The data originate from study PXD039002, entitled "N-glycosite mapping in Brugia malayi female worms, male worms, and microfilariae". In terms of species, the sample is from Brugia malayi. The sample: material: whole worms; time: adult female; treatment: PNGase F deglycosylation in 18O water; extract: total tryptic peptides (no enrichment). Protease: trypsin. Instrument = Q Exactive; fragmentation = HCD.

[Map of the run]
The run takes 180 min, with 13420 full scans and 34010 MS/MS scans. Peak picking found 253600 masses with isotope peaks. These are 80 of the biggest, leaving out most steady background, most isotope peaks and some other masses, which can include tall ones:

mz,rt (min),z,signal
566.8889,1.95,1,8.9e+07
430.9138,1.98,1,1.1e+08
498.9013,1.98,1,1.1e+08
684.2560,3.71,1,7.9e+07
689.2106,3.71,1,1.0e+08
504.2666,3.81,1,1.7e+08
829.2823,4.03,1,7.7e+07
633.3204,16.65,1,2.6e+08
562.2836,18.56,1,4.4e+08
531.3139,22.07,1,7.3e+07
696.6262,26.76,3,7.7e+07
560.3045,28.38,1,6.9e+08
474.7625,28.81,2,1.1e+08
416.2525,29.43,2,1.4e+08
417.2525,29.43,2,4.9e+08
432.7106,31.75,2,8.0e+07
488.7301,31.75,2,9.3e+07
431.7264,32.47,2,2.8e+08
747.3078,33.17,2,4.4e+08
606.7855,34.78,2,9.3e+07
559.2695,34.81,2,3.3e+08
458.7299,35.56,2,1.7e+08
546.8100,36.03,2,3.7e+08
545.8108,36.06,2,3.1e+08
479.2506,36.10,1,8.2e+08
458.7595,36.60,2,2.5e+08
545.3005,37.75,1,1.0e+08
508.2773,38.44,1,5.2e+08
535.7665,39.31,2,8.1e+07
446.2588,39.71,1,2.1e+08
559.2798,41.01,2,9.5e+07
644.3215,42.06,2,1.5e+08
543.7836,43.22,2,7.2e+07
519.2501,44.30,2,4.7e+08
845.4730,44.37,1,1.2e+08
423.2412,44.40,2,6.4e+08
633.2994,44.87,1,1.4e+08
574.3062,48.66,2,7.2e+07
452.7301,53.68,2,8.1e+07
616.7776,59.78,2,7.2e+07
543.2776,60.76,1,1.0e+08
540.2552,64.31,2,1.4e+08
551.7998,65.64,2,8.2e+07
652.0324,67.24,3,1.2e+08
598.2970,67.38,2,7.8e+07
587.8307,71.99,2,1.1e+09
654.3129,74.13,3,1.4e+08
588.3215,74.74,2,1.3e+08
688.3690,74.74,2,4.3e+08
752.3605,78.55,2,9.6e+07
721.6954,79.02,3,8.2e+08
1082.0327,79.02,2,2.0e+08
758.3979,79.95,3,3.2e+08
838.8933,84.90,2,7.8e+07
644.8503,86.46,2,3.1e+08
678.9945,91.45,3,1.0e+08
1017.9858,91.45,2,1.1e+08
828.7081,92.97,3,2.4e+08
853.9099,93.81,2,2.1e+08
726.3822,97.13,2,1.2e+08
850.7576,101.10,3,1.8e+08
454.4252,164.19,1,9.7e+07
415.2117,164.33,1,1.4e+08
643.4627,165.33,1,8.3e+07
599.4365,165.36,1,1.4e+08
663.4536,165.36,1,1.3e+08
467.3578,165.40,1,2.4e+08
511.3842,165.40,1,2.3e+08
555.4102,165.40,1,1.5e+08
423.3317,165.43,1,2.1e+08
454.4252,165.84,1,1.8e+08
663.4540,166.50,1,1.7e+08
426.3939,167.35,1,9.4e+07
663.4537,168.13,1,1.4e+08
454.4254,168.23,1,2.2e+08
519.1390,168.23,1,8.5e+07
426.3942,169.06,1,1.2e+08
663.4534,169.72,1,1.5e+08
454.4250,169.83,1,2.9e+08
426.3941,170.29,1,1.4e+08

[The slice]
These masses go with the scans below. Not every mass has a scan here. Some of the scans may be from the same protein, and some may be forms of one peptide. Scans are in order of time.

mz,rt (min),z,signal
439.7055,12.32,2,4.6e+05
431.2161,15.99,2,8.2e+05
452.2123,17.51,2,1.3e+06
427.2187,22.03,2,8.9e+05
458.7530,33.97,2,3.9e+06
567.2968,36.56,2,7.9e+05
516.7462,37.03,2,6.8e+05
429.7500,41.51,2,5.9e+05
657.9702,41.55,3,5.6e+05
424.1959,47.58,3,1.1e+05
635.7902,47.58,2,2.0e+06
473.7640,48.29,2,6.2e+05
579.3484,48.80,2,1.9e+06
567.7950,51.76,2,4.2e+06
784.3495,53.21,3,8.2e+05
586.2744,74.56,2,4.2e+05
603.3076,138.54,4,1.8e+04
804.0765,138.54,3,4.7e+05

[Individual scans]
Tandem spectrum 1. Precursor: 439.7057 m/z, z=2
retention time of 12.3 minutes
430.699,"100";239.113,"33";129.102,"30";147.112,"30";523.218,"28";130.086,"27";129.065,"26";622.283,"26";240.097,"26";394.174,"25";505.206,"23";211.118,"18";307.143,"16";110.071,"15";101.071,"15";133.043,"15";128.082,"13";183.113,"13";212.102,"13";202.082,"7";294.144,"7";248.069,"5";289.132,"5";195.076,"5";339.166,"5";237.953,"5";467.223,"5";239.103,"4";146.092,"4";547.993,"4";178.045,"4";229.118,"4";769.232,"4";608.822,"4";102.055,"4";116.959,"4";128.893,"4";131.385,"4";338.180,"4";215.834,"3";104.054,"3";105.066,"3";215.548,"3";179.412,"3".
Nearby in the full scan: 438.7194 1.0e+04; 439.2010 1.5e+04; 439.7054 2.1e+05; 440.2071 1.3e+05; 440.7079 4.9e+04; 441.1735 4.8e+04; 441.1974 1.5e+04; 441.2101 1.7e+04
Peptide: QQVESC[+57.0215]K (99%)
From: Major antigen (Bma-lfi-1.2, A0A4E9EQ38)
Annotated peaks:
| m/z | ion |
|---|---|
| 101.071 | a1 |
| 102.055 | imm E |
| 129.102 | y1-H2O |
| 130.086 | y1-NH3 |
| 133.043 | imm C(cam) |
| 147.112 | y1 |
| 229.118 | int VE |
| 239.113 | b2-H2O |
| 240.097 | b2-NH3 |
| 248.069 | int SC[+57.0215] |
| 289.132 | y2-H2O |
| 307.143 | y2 |
| 338.180 | b3-H2O |
| 339.166 | b3-NH3 |
| 394.174 | y3 |
| 430.699 | prec-H2O++ |
| 467.223 | b4-H2O |
| 505.206 | y4-H2O |
| 523.218 | y4 |
| 622.283 | y5 |

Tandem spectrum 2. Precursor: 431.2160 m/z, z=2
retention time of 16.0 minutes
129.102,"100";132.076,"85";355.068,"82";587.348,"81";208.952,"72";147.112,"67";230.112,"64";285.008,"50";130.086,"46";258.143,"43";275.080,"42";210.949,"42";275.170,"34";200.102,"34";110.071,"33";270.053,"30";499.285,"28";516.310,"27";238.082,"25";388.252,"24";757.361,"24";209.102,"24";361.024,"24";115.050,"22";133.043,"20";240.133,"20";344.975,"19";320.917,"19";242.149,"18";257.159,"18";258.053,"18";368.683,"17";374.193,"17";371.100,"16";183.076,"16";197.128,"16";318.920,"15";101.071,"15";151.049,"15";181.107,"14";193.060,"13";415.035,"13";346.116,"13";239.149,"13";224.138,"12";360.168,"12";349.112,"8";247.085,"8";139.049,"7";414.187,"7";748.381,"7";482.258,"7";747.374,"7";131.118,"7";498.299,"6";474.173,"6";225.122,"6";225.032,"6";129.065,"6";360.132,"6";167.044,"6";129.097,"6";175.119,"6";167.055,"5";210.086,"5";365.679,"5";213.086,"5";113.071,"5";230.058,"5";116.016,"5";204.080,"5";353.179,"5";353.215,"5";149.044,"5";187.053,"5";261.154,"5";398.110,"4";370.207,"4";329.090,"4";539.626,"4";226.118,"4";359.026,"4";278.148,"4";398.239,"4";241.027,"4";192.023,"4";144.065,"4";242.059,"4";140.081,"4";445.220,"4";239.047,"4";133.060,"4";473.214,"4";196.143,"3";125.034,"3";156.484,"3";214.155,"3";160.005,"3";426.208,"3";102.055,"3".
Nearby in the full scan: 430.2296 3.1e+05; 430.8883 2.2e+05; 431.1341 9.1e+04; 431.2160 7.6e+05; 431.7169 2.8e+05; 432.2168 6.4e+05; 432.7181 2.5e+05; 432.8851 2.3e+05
Peptide: NC[+57.0215]AQLQK (99%)
From: Major antigen (Bma-lfi-1.2, A0A4E9EQ38)
Annotated peaks:
| m/z | ion |
|---|---|
| 101.071 | imm Q |
| 129.102 | y1-H2O |
| 130.086 | y1-NH3 |
| 133.043 | imm C(cam) |
| 147.112 | y1 |
| 247.085 | a2 |
| 257.159 | y2-H2O |
| 258.053 | b2-NH3 |
| 258.143 | y2-NH3 |
| 275.080 | b2 |
| 275.170 | y2 |
| 329.090 | b3-NH3 |
| 346.116 | b3 |
| 360.132 | int C[+57.0215]AQ |
| 365.679 | y6-NH3++ |
| 370.207 | int QLQ |
| 374.193 | y6++ |
| 388.252 | y3 |
| 473.214 | int C[+57.0215]AQL |
| 474.173 | b4 |
| 498.299 | y4-H2O |
| 499.285 | y4-NH3 |
| 516.310 | y4 |
| 587.348 | y5 |
| 747.374 | y6 |

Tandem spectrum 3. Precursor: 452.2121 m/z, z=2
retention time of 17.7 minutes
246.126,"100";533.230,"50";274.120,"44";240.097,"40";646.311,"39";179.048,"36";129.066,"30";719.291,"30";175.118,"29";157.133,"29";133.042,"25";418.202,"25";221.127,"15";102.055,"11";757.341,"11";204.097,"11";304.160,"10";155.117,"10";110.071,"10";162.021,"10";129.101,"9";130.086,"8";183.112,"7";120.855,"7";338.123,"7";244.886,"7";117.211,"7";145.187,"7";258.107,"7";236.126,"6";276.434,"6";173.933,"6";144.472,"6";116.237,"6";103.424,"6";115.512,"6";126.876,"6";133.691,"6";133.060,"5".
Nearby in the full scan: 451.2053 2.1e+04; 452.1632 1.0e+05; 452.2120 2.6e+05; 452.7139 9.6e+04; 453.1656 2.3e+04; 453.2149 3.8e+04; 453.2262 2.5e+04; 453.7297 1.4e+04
Peptide: EQLDNER (98%)
From: Major antigen (Bma-lfi-1.2, A0A4E9EQ38)
Annotated peaks:
| m/z | ion |
|---|---|
| 102.055 | a1 |
| 175.118 | y1 |
| 240.097 | b2-H2O |
| 258.107 | b2 |
| 304.160 | y2 |
| 418.202 | y3 |
| 533.230 | y4 |
| 646.311 | y5 |
| 757.341 | y6-NH3 |

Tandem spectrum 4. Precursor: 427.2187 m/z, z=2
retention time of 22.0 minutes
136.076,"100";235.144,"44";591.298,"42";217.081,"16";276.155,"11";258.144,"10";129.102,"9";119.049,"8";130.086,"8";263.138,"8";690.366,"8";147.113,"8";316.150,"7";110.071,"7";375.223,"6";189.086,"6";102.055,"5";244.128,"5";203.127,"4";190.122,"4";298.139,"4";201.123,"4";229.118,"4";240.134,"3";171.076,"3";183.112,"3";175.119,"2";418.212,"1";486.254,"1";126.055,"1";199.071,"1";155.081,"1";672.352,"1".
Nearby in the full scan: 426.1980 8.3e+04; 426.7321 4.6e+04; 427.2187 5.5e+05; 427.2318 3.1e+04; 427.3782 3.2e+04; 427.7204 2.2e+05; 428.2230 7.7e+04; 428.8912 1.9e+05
Peptide: YVSEVEK (85%)
From: Phosphotransferase (bma-hxk-1.1, A0A0I9NBR7)
Annotated peaks:
| m/z | ion |
|---|---|
| 102.055 | imm E |
| 129.102 | y1-H2O |
| 130.086 | y1-NH3 |
| 136.076 | imm Y |
| 147.113 | y1 |
| 189.086 | int SE-CO |
| 199.071 | int SE-H2O |
| 201.123 | int EV-CO |
| 217.081 | int SE |
| 229.118 | int EV |
| 235.144 | a2 |
| 258.144 | y2-H2O |
| 263.138 | b2 |
| 276.155 | y2 |
| 298.139 | int VSE-H2O |
| 316.150 | int VSE |
| 375.223 | y3 |
| 418.212 | prec-H2O++ |
| 486.254 | y4-H2O |
| 591.298 | y5 |
| 672.352 | y6-H2O |
| 690.366 | y6 |

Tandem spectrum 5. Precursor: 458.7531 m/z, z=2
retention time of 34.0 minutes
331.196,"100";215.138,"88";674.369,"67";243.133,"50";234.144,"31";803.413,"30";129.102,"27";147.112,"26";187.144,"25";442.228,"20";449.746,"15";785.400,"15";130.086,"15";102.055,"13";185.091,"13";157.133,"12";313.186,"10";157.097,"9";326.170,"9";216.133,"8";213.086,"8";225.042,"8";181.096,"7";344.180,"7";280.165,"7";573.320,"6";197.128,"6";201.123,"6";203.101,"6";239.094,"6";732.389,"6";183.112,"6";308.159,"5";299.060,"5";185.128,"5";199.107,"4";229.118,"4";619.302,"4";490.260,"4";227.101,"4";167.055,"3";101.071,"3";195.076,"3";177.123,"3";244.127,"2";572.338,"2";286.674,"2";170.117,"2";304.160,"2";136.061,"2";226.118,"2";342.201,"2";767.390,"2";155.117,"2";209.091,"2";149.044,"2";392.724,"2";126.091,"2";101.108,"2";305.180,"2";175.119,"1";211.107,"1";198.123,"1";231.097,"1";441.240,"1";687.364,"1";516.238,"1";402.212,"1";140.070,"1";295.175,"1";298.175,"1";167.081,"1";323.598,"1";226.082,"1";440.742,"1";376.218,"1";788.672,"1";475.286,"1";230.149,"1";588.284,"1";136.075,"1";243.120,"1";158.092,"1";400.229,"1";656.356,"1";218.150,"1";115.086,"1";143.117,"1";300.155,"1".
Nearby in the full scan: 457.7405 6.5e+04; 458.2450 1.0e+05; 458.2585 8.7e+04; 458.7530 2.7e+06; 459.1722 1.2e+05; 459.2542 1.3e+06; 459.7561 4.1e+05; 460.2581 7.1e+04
Peptide: IETLEPSK (99%)
From: Major antigen (Bma-lfi-1.2, A0A4E9EQ38)
Annotated peaks:
| m/z | ion |
|---|---|
| 101.108 | imm K |
| 102.055 | imm E |
| 129.102 | y1-H2O |
| 130.086 | y1-NH3 |
| 147.112 | y1 |
| 157.097 | int PS-CO |
| 167.081 | int PS-H2O |
| 185.091 | int PS |
| 199.107 | int EP-CO |
| 203.101 | int ET-CO |
| 209.091 | int EP-H2O |
| 213.086 | int ET-H2O |
| 215.138 | a2 |
| 216.133 | y2-H2O |
| 227.101 | int EP |
| 231.097 | int ET |
| 234.144 | y2 |
| 243.133 | b2 |
| 313.186 | y3-H2O |
| 326.170 | b3-H2O |
| 331.196 | y3 |
| 344.180 | b3 |
| 402.212 | y7++ |
| 442.228 | y4-H2O |
| 449.746 | prec-H2O++ |
| 573.320 | y5 |
| 656.356 | y6-H2O |
| 674.369 | y6 |
| 785.400 | y7-H2O |
| 803.413 | y7 |

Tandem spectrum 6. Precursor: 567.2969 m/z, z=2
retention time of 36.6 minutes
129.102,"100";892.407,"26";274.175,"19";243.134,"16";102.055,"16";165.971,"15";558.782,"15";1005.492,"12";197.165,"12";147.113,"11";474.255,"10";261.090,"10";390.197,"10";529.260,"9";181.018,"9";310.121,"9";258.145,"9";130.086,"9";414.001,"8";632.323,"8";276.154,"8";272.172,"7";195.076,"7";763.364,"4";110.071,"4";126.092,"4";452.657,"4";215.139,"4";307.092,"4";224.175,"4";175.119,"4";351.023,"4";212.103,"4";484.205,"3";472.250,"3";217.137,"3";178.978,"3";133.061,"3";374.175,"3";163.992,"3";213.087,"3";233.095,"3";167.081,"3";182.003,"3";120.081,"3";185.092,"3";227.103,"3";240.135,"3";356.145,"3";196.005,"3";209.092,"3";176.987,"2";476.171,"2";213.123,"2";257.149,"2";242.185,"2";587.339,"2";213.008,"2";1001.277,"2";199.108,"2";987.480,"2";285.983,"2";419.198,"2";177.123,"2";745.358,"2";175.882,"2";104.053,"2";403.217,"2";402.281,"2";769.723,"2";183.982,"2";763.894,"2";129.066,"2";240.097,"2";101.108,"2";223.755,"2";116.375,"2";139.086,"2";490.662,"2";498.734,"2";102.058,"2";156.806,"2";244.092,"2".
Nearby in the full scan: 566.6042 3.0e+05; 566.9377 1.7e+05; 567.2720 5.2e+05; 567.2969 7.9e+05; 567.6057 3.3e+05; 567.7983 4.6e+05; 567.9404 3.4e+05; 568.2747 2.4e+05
Peptide: KIEMLENEK (99%)
From: Major antigen (Bma-lfi-1.2, A0A4E9EQ38)
Annotated peaks:
| m/z | ion |
|---|---|
| 101.108 | a1 |
| 102.055 | imm E |
| 104.053 | imm M |
| 129.102 | y1-H2O |
| 130.086 | y1-NH3 |
| 147.113 | y1 |
| 224.175 | b2-H2O |
| 242.185 | b2 |
| 258.145 | y2-H2O |
| 276.154 | y2 |
| 374.175 | int IEM |
| 390.197 | y3 |
| 558.782 | prec-NH3++ |
| 632.323 | y5 |
| 745.358 | y6-H2O |
| 763.364 | y6 |
| 892.407 | y7 |
| 987.480 | b8 |
| 1005.492 | y8 |

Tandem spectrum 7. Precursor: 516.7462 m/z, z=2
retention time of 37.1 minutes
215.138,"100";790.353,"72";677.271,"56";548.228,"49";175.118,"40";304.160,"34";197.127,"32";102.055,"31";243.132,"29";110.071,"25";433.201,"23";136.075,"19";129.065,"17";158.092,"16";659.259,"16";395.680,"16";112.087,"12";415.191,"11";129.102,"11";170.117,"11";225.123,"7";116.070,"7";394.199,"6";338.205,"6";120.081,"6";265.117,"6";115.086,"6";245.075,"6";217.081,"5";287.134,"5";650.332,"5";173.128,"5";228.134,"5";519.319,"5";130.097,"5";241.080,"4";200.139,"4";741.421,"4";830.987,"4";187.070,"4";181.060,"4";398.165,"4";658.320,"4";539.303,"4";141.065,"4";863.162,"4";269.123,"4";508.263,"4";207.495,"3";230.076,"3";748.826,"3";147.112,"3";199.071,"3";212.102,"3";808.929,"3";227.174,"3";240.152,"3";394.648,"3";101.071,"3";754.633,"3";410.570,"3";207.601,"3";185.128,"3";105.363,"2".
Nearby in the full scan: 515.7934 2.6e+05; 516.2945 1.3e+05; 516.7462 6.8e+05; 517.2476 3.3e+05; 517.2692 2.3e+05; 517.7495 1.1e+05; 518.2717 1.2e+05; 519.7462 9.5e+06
Peptide: EILEDEER (99%)
From: Phosphotransferase (bma-hxk-1.1, A0A0I9NBR7)
Annotated peaks:
| m/z | ion |
|---|---|
| 102.055 | a1 |
| 112.087 | imm R-NH3 |
| 158.092 | y1-NH3 |
| 175.118 | y1 |
| 215.138 | a2 |
| 217.081 | int ED-CO |
| 225.123 | b2-H2O |
| 227.174 | int IL |
| 243.132 | b2 |
| 245.075 | int ED |
| 287.134 | y2-NH3 |
| 304.160 | y2 |
| 338.205 | b3-H2O |
| 395.680 | y6++ |
| 415.191 | y3-H2O |
| 433.201 | y3 |
| 548.228 | y4 |
| 659.259 | y5-H2O |
| 677.271 | y5 |
| 790.353 | y6 |

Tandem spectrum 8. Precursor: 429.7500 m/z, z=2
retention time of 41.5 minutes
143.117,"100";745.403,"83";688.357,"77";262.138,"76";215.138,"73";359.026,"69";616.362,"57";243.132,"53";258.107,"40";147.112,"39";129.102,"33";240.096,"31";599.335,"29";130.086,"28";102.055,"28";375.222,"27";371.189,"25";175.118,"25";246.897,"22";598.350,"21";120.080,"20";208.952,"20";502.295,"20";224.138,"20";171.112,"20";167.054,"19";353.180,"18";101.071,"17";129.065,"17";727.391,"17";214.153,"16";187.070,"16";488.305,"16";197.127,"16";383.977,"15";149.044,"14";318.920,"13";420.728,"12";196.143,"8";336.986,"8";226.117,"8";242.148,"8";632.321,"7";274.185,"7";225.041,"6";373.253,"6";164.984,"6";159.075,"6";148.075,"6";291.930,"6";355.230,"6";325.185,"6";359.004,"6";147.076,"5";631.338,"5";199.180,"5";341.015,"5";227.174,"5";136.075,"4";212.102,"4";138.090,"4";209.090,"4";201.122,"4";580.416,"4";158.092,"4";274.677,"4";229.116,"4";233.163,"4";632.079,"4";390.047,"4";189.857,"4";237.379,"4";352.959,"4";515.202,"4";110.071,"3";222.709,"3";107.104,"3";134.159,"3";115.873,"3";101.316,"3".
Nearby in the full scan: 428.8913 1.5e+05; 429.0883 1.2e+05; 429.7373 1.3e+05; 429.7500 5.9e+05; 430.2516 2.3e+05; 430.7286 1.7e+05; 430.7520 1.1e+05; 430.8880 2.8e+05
Peptide: IEQLIDK (98%)
From: Phosphotransferase (bma-hxk-1.1, A0A0I9NBR7)
Annotated peaks:
| m/z | ion |
|---|---|
| 101.071 | imm Q |
| 102.055 | imm E |
| 129.102 | y1-H2O |
| 130.086 | y1-NH3 |
| 147.112 | y1 |
| 215.138 | a2 |
| 243.132 | b2 |
| 262.138 | y2 |
| 353.180 | b3-H2O |
| 355.230 | int QLI |
| 371.189 | b3 |
| 375.222 | y3 |
| 488.305 | y4 |
| 598.350 | y5-H2O |
| 599.335 | y5-NH3 |
| 616.362 | y5 |
| 727.391 | y6-H2O |
| 745.403 | y6 |

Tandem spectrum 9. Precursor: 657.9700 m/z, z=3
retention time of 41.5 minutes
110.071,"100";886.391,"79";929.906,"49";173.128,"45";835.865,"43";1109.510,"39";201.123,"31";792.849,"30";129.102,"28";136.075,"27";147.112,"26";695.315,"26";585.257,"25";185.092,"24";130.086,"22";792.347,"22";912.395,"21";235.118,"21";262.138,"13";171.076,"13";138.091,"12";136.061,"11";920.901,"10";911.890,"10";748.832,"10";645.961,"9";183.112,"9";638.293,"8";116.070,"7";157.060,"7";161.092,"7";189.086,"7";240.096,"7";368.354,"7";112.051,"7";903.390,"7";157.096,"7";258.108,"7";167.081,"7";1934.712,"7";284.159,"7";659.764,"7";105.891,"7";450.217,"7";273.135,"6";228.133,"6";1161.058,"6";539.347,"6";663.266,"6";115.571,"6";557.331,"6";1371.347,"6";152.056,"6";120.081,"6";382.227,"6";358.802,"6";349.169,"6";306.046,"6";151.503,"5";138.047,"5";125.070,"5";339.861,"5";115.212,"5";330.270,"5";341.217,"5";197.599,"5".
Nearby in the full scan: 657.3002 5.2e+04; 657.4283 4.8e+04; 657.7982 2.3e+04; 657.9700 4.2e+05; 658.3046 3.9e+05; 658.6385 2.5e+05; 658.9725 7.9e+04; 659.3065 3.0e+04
Peptide: ISTSSSYHPSMVGSTTSDK (99%)
From: Major antigen (Bma-lfi-1.2, A0A4E9EQ38)
Annotated peaks:
| m/z | ion |
|---|---|
| 110.071 | imm H |
| 129.102 | y1-H2O |
| 130.086 | y1-NH3 |
| 136.075 | imm Y |
| 147.112 | y1 |
| 157.096 | int VG |
| 161.092 | int ST-CO |
| 167.081 | int PS-H2O |
| 171.076 | int ST-H2O |
| 173.128 | a2 |
| 183.112 | b2-H2O |
| 185.092 | int PS |
| 189.086 | int ST |
| 201.123 | b2 |
| 235.118 | int HP |
| 262.138 | y2 |
| 284.159 | b3-H2O |
| 349.169 | y3 |
| 450.217 | y4 |
| 638.293 | y6 |
| 695.315 | y7 |
| 748.832 | y14++ |
| 792.347 | y15++ |
| 792.849 | y15++ isotope |
| 835.865 | y16++ |
| 886.391 | y17++ |
| 920.901 | y18-H2O++ |
| 929.906 | y18++ |
| 1109.510 | y11 |

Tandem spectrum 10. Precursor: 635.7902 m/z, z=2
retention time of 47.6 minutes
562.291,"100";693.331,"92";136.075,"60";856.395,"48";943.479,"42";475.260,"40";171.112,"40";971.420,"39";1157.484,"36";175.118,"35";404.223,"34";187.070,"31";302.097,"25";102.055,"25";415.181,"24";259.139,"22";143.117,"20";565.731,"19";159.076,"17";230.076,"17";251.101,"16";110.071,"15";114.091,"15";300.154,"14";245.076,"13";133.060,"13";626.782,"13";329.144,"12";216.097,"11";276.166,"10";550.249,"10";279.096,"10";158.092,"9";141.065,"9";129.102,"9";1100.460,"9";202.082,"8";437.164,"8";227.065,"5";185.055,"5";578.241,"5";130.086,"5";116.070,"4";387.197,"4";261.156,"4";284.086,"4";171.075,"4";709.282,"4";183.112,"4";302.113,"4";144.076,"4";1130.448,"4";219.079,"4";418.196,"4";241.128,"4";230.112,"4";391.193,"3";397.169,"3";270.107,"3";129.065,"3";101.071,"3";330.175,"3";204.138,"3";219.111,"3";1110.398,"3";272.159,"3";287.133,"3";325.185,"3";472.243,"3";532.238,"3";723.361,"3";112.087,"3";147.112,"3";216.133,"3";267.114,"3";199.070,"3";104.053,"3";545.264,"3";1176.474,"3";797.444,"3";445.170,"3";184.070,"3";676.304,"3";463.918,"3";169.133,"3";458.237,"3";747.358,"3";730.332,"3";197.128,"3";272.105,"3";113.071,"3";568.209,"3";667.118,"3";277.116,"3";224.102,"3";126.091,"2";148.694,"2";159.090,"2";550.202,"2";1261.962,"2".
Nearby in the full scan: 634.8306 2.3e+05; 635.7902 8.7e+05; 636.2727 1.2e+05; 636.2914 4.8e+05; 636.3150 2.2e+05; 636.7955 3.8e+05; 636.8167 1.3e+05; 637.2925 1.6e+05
Peptide: LGEDYMSAGATR (99%)
From: Major antigen (Bma-lfi-1.2, A0A4E9EQ38)
Annotated peaks:
| m/z | ion |
|---|---|
| 101.071 | int AG-CO |
| 102.055 | imm E |
| 104.053 | imm M |
| 112.087 | imm R-NH3 |
| 129.065 | int AG |
| 136.075 | imm Y |
| 141.065 | int SA-H2O |
| 143.117 | a2 |
| 158.092 | y1-NH3 |
| 159.076 | int SA |
| 171.112 | b2 |
| 175.118 | y1 |
| 187.070 | int GE |
| 216.097 | int SAG |
| 219.079 | int MS |
| 227.065 | int ED-H2O |
| 230.112 | int GAT |
| 245.076 | int ED |
| 251.101 | int DY-CO |
| 259.139 | y2-NH3 |
| 272.159 | a3 |
| 276.166 | y2 |
| 279.096 | int DY |
| 284.086 | int GED-H2O |
| 287.133 | int SAGA |
| 300.154 | b3 |
| 302.097 | int GED |
| 330.175 | y3-NH3 |
| 387.197 | y4-NH3 |
| 397.169 | b4-H2O |
| 404.223 | y4 |
| 415.181 | b4 |
| 458.237 | y5-NH3 |
| 475.260 | y5 |
| 545.264 | y6-NH3 |
| 550.249 | a5 |
| 562.291 | y6 |
| 578.241 | b5 |
| 626.782 | prec-H2O++ |
| 676.304 | y7-NH3 |
| 693.331 | y7 |
| 709.282 | b6 |
| 856.395 | y8 |
| 971.420 | y9 |
| 1100.460 | y10 |
| 1157.484 | y11 |

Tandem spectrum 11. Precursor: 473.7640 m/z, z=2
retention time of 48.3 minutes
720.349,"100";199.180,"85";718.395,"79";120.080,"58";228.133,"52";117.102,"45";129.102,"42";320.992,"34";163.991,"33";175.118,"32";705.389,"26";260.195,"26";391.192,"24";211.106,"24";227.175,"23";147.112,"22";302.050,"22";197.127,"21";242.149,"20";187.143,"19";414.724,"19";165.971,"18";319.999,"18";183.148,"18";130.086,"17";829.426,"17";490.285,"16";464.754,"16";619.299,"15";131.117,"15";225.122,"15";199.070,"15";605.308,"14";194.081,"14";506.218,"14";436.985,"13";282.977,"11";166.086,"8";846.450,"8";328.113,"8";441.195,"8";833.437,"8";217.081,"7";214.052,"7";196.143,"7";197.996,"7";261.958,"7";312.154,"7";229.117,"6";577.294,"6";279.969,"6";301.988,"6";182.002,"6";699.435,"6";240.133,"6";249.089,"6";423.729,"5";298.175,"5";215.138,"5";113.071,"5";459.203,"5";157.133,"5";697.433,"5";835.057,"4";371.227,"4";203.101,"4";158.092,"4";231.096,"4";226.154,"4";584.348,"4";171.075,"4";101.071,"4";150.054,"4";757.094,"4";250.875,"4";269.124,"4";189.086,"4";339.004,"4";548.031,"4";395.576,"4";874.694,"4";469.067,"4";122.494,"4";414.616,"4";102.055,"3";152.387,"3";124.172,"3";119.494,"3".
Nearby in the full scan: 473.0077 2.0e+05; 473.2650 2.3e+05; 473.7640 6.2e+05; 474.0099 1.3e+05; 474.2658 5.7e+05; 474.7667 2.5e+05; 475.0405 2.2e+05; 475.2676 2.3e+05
Peptide: LITLDSER (95%)
From: FXNA-like protease (Bm1828, A0A0H5SIY5)
Annotated peaks:
| m/z | ion |
|---|---|
| 102.055 | imm E |
| 158.092 | y1-NH3 |
| 175.118 | y1 |
| 199.180 | a2 |
| 227.175 | b2 |
| 391.192 | y3 |
| 464.754 | prec-H2O++ |
| 506.218 | y4 |
| 619.299 | y5 |
| 720.349 | y6 |
| 833.437 | y7 |
Further peaks fit a co-eluting peptide: VQLDTELK (2+), giving y1 147.112, b2 228.133, y2 260.195, y4 490.285, y5 605.308, y6 718.395, y7 846.450

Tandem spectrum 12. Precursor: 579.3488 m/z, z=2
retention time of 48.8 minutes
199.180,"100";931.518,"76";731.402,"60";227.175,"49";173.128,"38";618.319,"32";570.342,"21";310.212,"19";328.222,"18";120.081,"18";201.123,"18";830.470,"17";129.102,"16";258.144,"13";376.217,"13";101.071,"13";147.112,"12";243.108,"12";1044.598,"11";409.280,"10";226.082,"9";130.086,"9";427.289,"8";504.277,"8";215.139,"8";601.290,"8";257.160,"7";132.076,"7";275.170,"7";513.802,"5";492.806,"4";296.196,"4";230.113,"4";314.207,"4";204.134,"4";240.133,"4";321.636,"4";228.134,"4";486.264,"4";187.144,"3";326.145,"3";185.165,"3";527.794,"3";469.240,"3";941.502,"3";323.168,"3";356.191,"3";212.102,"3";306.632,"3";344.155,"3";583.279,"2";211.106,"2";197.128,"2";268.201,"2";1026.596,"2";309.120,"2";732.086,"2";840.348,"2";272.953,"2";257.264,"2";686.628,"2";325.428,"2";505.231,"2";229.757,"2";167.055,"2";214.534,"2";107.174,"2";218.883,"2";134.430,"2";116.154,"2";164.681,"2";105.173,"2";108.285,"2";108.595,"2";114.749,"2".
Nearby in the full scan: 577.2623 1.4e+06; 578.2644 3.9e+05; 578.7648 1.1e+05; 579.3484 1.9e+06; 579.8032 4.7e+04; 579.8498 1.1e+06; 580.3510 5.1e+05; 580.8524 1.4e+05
Peptide: ILTVINQTQK (99%)
From: Large ribosomal subunit protein uL29 (bma-rpl-35, A0A0J9XRU7)
Annotated peaks:
| m/z | ion |
|---|---|
| 101.071 | imm Q |
| 129.102 | y1-H2O |
| 130.086 | y1-NH3 |
| 147.112 | y1 |
| 173.128 | int TV-CO |
| 187.144 | int LT-CO |
| 197.128 | int LT-H2O |
| 199.180 | a2 |
| 201.123 | int TV |
| 212.102 | int QT-H2O |
| 215.139 | int LT |
| 227.175 | b2 |
| 228.134 | int IN |
| 230.113 | int QT |
| 243.108 | int NQ |
| 257.160 | y2-H2O |
| 258.144 | y2-NH3 |
| 275.170 | y2 |
| 296.196 | int LTV-H2O |
| 310.212 | b3-H2O |
| 314.207 | int LTV |
| 326.145 | int NQT-H2O |
| 328.222 | b3 |
| 344.155 | int NQT |
| 356.191 | int INQ |
| 376.217 | y3 |
| 409.280 | b4-H2O |
| 427.289 | b4 |
| 486.264 | y4-H2O |
| 504.277 | y4 |
| 513.802 | y9-H2O++ |
| 570.342 | prec-H2O++ |
| 601.290 | y5-NH3 |
| 618.319 | y5 |
| 731.402 | y6 |
| 830.470 | y7 |
| 931.518 | y8 |
| 1026.596 | y9-H2O |
| 1044.598 | y9 |

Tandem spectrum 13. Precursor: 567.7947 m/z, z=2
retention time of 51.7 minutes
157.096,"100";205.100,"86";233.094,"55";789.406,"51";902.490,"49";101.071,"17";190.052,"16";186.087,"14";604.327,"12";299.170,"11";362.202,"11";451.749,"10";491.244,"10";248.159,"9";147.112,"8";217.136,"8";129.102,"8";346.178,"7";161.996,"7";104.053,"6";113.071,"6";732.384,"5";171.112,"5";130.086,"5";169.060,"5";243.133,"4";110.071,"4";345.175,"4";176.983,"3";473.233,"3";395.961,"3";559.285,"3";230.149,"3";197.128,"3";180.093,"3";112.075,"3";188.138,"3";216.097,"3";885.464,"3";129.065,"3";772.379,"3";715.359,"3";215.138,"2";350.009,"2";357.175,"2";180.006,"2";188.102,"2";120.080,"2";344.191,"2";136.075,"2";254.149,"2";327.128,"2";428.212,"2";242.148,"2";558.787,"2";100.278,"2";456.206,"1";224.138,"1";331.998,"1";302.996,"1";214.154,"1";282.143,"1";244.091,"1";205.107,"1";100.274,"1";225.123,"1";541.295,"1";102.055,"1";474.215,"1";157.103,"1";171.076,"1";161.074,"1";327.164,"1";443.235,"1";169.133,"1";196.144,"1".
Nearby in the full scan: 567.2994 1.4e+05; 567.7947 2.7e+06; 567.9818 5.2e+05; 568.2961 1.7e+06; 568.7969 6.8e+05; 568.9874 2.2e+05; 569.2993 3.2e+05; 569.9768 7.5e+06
Peptide: TMIGQLENTK (99%)
From: Major antigen (Bma-lfi-1.2, A0A4E9EQ38)
Annotated peaks:
| m/z | ion |
|---|---|
| 101.071 | imm Q |
| 102.055 | imm E |
| 104.053 | imm M |
| 129.102 | y1-H2O |
| 130.086 | y1-NH3 |
| 147.112 | y1 |
| 171.112 | int IG |
| 186.087 | int GQ |
| 188.102 | int NT-CO |
| 205.100 | a2 |
| 214.154 | int QL-CO |
| 215.138 | int LE-CO |
| 216.097 | int NT |
| 225.123 | int LE-H2O |
| 230.149 | y2-H2O |
| 233.094 | b2 |
| 242.148 | int QL |
| 243.133 | int LE |
| 244.091 | int EN |
| 248.159 | y2 |
| 299.170 | int IGQ |
| 344.191 | y3-H2O |
| 345.175 | y3-NH3 |
| 346.178 | b3 |
| 357.175 | int LEN |
| 362.202 | y3 |
| 428.212 | int GQLE |
| 443.235 | y8-NH3++ |
| 451.749 | y8++ |
| 473.233 | y4-H2O |
| 474.215 | y4-NH3 |
| 491.244 | y4 |
| 558.787 | prec-H2O++ |
| 559.285 | prec-NH3++ |
| 604.327 | y5 |
| 715.359 | y6-NH3 |
| 732.384 | y6 |
| 772.379 | y7-NH3 |
| 789.406 | y7 |
| 885.464 | y8-NH3 |
| 902.490 | y8 |

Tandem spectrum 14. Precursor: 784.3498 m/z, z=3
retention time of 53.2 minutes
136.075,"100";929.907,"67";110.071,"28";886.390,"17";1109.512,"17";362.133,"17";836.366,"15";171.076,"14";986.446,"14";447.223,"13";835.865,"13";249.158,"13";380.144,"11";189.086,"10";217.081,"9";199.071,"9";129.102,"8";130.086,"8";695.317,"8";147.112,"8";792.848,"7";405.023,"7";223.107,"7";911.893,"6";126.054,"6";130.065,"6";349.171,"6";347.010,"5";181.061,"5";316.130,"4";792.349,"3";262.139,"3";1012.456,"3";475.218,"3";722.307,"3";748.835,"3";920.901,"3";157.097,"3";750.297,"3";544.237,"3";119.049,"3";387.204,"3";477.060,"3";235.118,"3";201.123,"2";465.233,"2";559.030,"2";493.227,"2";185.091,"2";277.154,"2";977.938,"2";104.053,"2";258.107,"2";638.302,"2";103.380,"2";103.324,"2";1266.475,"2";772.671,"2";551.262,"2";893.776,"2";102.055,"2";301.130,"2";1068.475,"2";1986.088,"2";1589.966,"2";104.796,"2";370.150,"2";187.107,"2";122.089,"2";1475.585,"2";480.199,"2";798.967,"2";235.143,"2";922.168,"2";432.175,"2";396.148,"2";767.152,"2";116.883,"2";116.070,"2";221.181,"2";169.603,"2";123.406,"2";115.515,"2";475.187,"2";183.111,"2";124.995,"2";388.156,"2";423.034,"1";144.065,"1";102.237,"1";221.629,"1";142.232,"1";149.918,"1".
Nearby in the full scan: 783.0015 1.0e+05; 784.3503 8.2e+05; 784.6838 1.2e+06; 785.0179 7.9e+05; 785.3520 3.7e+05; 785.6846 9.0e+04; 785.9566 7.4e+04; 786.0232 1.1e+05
Relative to scan 9, this peptide measures about 379.14 Da heavier. Recurring here: that scan's y6, y7, y11, y14++, y15++, y16++, y17++ and y18++.
Peptide: ESYISTSSSYHPSMVGSTTSDK (99%)
From: Major antigen (Bma-lfi-1.2, A0A4E9EQ38)
Annotated peaks:
| m/z | ion |
|---|---|
| 102.055 | a1 |
| 104.053 | imm M |
| 110.071 | imm H |
| 129.102 | y1-H2O |
| 130.086 | y1-NH3 |
| 136.075 | imm Y |
| 147.112 | y1 |
| 157.097 | int VG |
| 183.111 | int IS-H2O |
| 185.091 | int PS |
| 189.086 | a2 |
| 199.071 | b2-H2O |
| 201.123 | int IS |
| 217.081 | b2 |
| 235.118 | int HP |
| 249.158 | int YI-CO |
| 262.139 | y2 |
| 277.154 | int YI |
| 301.130 | int YH |
| 316.130 | int PSM |
| 349.171 | y3 |
| 362.133 | b3-H2O |
| 380.144 | b3 |
| 465.233 | a4 |
| 475.218 | b4-H2O |
| 493.227 | b4 |
| 551.262 | y5 |
| 638.302 | y6 |
| 695.317 | y7 |
| 748.835 | y14++ |
| 792.349 | y15++ |
| 835.865 | y16++ |
| 836.366 | y16++ isotope |
| 886.390 | y17++ |
| 920.901 | y18-H2O++ |
| 929.907 | y18++ |
| 977.938 | y19-NH3++ |
| 986.446 | y19++ |
| 1012.456 | y10 |
| 1109.512 | y11 |

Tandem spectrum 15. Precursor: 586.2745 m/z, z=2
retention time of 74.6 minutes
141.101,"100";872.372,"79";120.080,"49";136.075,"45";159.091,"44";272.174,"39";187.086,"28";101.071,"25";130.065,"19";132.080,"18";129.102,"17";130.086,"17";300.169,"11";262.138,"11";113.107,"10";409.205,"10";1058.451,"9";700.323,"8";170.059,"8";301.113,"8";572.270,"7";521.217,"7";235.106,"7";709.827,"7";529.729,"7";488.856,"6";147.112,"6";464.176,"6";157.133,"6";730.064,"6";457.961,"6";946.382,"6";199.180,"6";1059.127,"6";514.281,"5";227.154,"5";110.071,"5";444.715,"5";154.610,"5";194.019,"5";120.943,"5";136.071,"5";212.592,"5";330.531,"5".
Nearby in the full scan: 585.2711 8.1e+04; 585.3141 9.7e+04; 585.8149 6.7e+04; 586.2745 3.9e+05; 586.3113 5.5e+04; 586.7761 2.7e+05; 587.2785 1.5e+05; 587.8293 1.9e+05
Peptide: LWGDQYFDK (99%)
From: BMA-EFTU-2 (bma-eftu-2, A0A1U7F448)
Annotated peaks:
| m/z | ion |
|---|---|
| 101.071 | imm Q |
| 120.080 | imm F |
| 129.102 | y1-H2O |
| 130.086 | y1-NH3 |
| 136.075 | imm Y |
| 147.112 | y1 |
| 159.091 | imm W |
| 262.138 | y2 |
| 272.174 | a2 |
| 300.169 | b2 |
| 301.113 | int GDQ |
| 409.205 | y3 |
| 464.176 | int GDQY |
| 521.217 | y8-NH3++ |
| 529.729 | y8++ |
| 572.270 | y4 |
| 700.323 | y5 |
| 872.372 | y7 |
| 1058.451 | y8 |

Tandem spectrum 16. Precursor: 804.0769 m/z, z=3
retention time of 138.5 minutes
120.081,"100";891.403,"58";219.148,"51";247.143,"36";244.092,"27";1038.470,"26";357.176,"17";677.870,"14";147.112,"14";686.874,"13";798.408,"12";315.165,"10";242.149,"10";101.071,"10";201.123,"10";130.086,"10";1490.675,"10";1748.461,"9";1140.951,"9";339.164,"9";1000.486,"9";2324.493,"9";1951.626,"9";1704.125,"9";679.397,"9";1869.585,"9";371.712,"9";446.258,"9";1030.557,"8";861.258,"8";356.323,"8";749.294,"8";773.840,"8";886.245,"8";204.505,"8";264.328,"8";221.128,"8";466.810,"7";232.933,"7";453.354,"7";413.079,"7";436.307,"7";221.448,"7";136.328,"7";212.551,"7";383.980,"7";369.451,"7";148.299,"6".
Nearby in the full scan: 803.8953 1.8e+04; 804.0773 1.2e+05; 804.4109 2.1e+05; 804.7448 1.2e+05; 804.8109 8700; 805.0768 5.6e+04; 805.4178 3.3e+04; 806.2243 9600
Peptide: FVLDQINSLLQTFSDENEAVK (90%)
From: BMA-EFTU-2 (bma-eftu-2, A0A1U7F448)
Annotated peaks:
| m/z | ion |
|---|---|
| 101.071 | imm Q |
| 120.081 | imm F |
| 130.086 | y1-NH3 |
| 147.112 | y1 |
| 201.123 | int SL |
| 219.148 | a2 |
| 242.149 | int QI |
| 244.092 | int DQ |
| 247.143 | b2 |
| 315.165 | int INS |
| 357.176 | int LDQ |
| 446.258 | y4 |
| 891.403 | y8 |
| 1030.557 | b9 |
| 1038.470 | y9 |

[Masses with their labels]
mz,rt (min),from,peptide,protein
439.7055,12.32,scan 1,QQVESC[+57.0215]K,Bma-lfi-1.2
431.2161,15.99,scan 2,NC[+57.0215]AQLQK,Bma-lfi-1.2
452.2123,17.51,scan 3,EQLDNER,Bma-lfi-1.2
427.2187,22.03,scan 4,YVSEVEK,bma-hxk-1.1
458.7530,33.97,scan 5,IETLEPSK,Bma-lfi-1.2
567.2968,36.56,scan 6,KIEMLENEK,Bma-lfi-1.2
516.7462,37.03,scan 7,EILEDEER,bma-hxk-1.1
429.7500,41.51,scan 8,IEQLIDK,bma-hxk-1.1
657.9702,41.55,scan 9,ISTSSSYHPSMVGSTTSDK,Bma-lfi-1.2
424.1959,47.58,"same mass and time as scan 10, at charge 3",LGEDYMSAGATR,Bma-lfi-1.2
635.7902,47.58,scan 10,LGEDYMSAGATR,Bma-lfi-1.2
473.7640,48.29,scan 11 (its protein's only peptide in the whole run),LITLDSER,FXNA-like protease (A0A0H5SIY5) (rests on one peptide)
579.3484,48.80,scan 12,ILTVINQTQK,bma-rpl-35
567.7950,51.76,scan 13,TMIGQLENTK,Bma-lfi-1.2
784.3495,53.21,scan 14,ESYISTSSSYHPSMVGSTTSDK,Bma-lfi-1.2
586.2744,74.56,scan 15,LWGDQYFDK,bma-eftu-2
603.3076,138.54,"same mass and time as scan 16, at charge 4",FVLDQINSLLQTFSDENEAVK,bma-eftu-2
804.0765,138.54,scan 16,FVLDQINSLLQTFSDENEAVK,bma-eftu-2

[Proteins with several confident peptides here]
- Scans 1, 2, 3, 5, 6, 9, 10, 13 and 14: 9 peptides of Major antigen (Bma-lfi-1.2, A0A4E9EQ38). These scans cover residues 1861-1867, 1893-1902, 1911-1919, 1953-1959, 2024-2030, 2070-2081, 2110-2131 and 2134-2141 of its 2163 residues.
- Scans 4, 7 and 8: 3 peptides of Phosphotransferase (bma-hxk-1.1, A0A0I9NBR7). These scans cover residues 361-375 and 454-460 of its 498 residues.
- Scans 15 and 16: 2 peptides of BMA-EFTU-2 (bma-eftu-2, A0A1U7F448). These scans cover residues 284-304 and 348-356 of its 978 residues.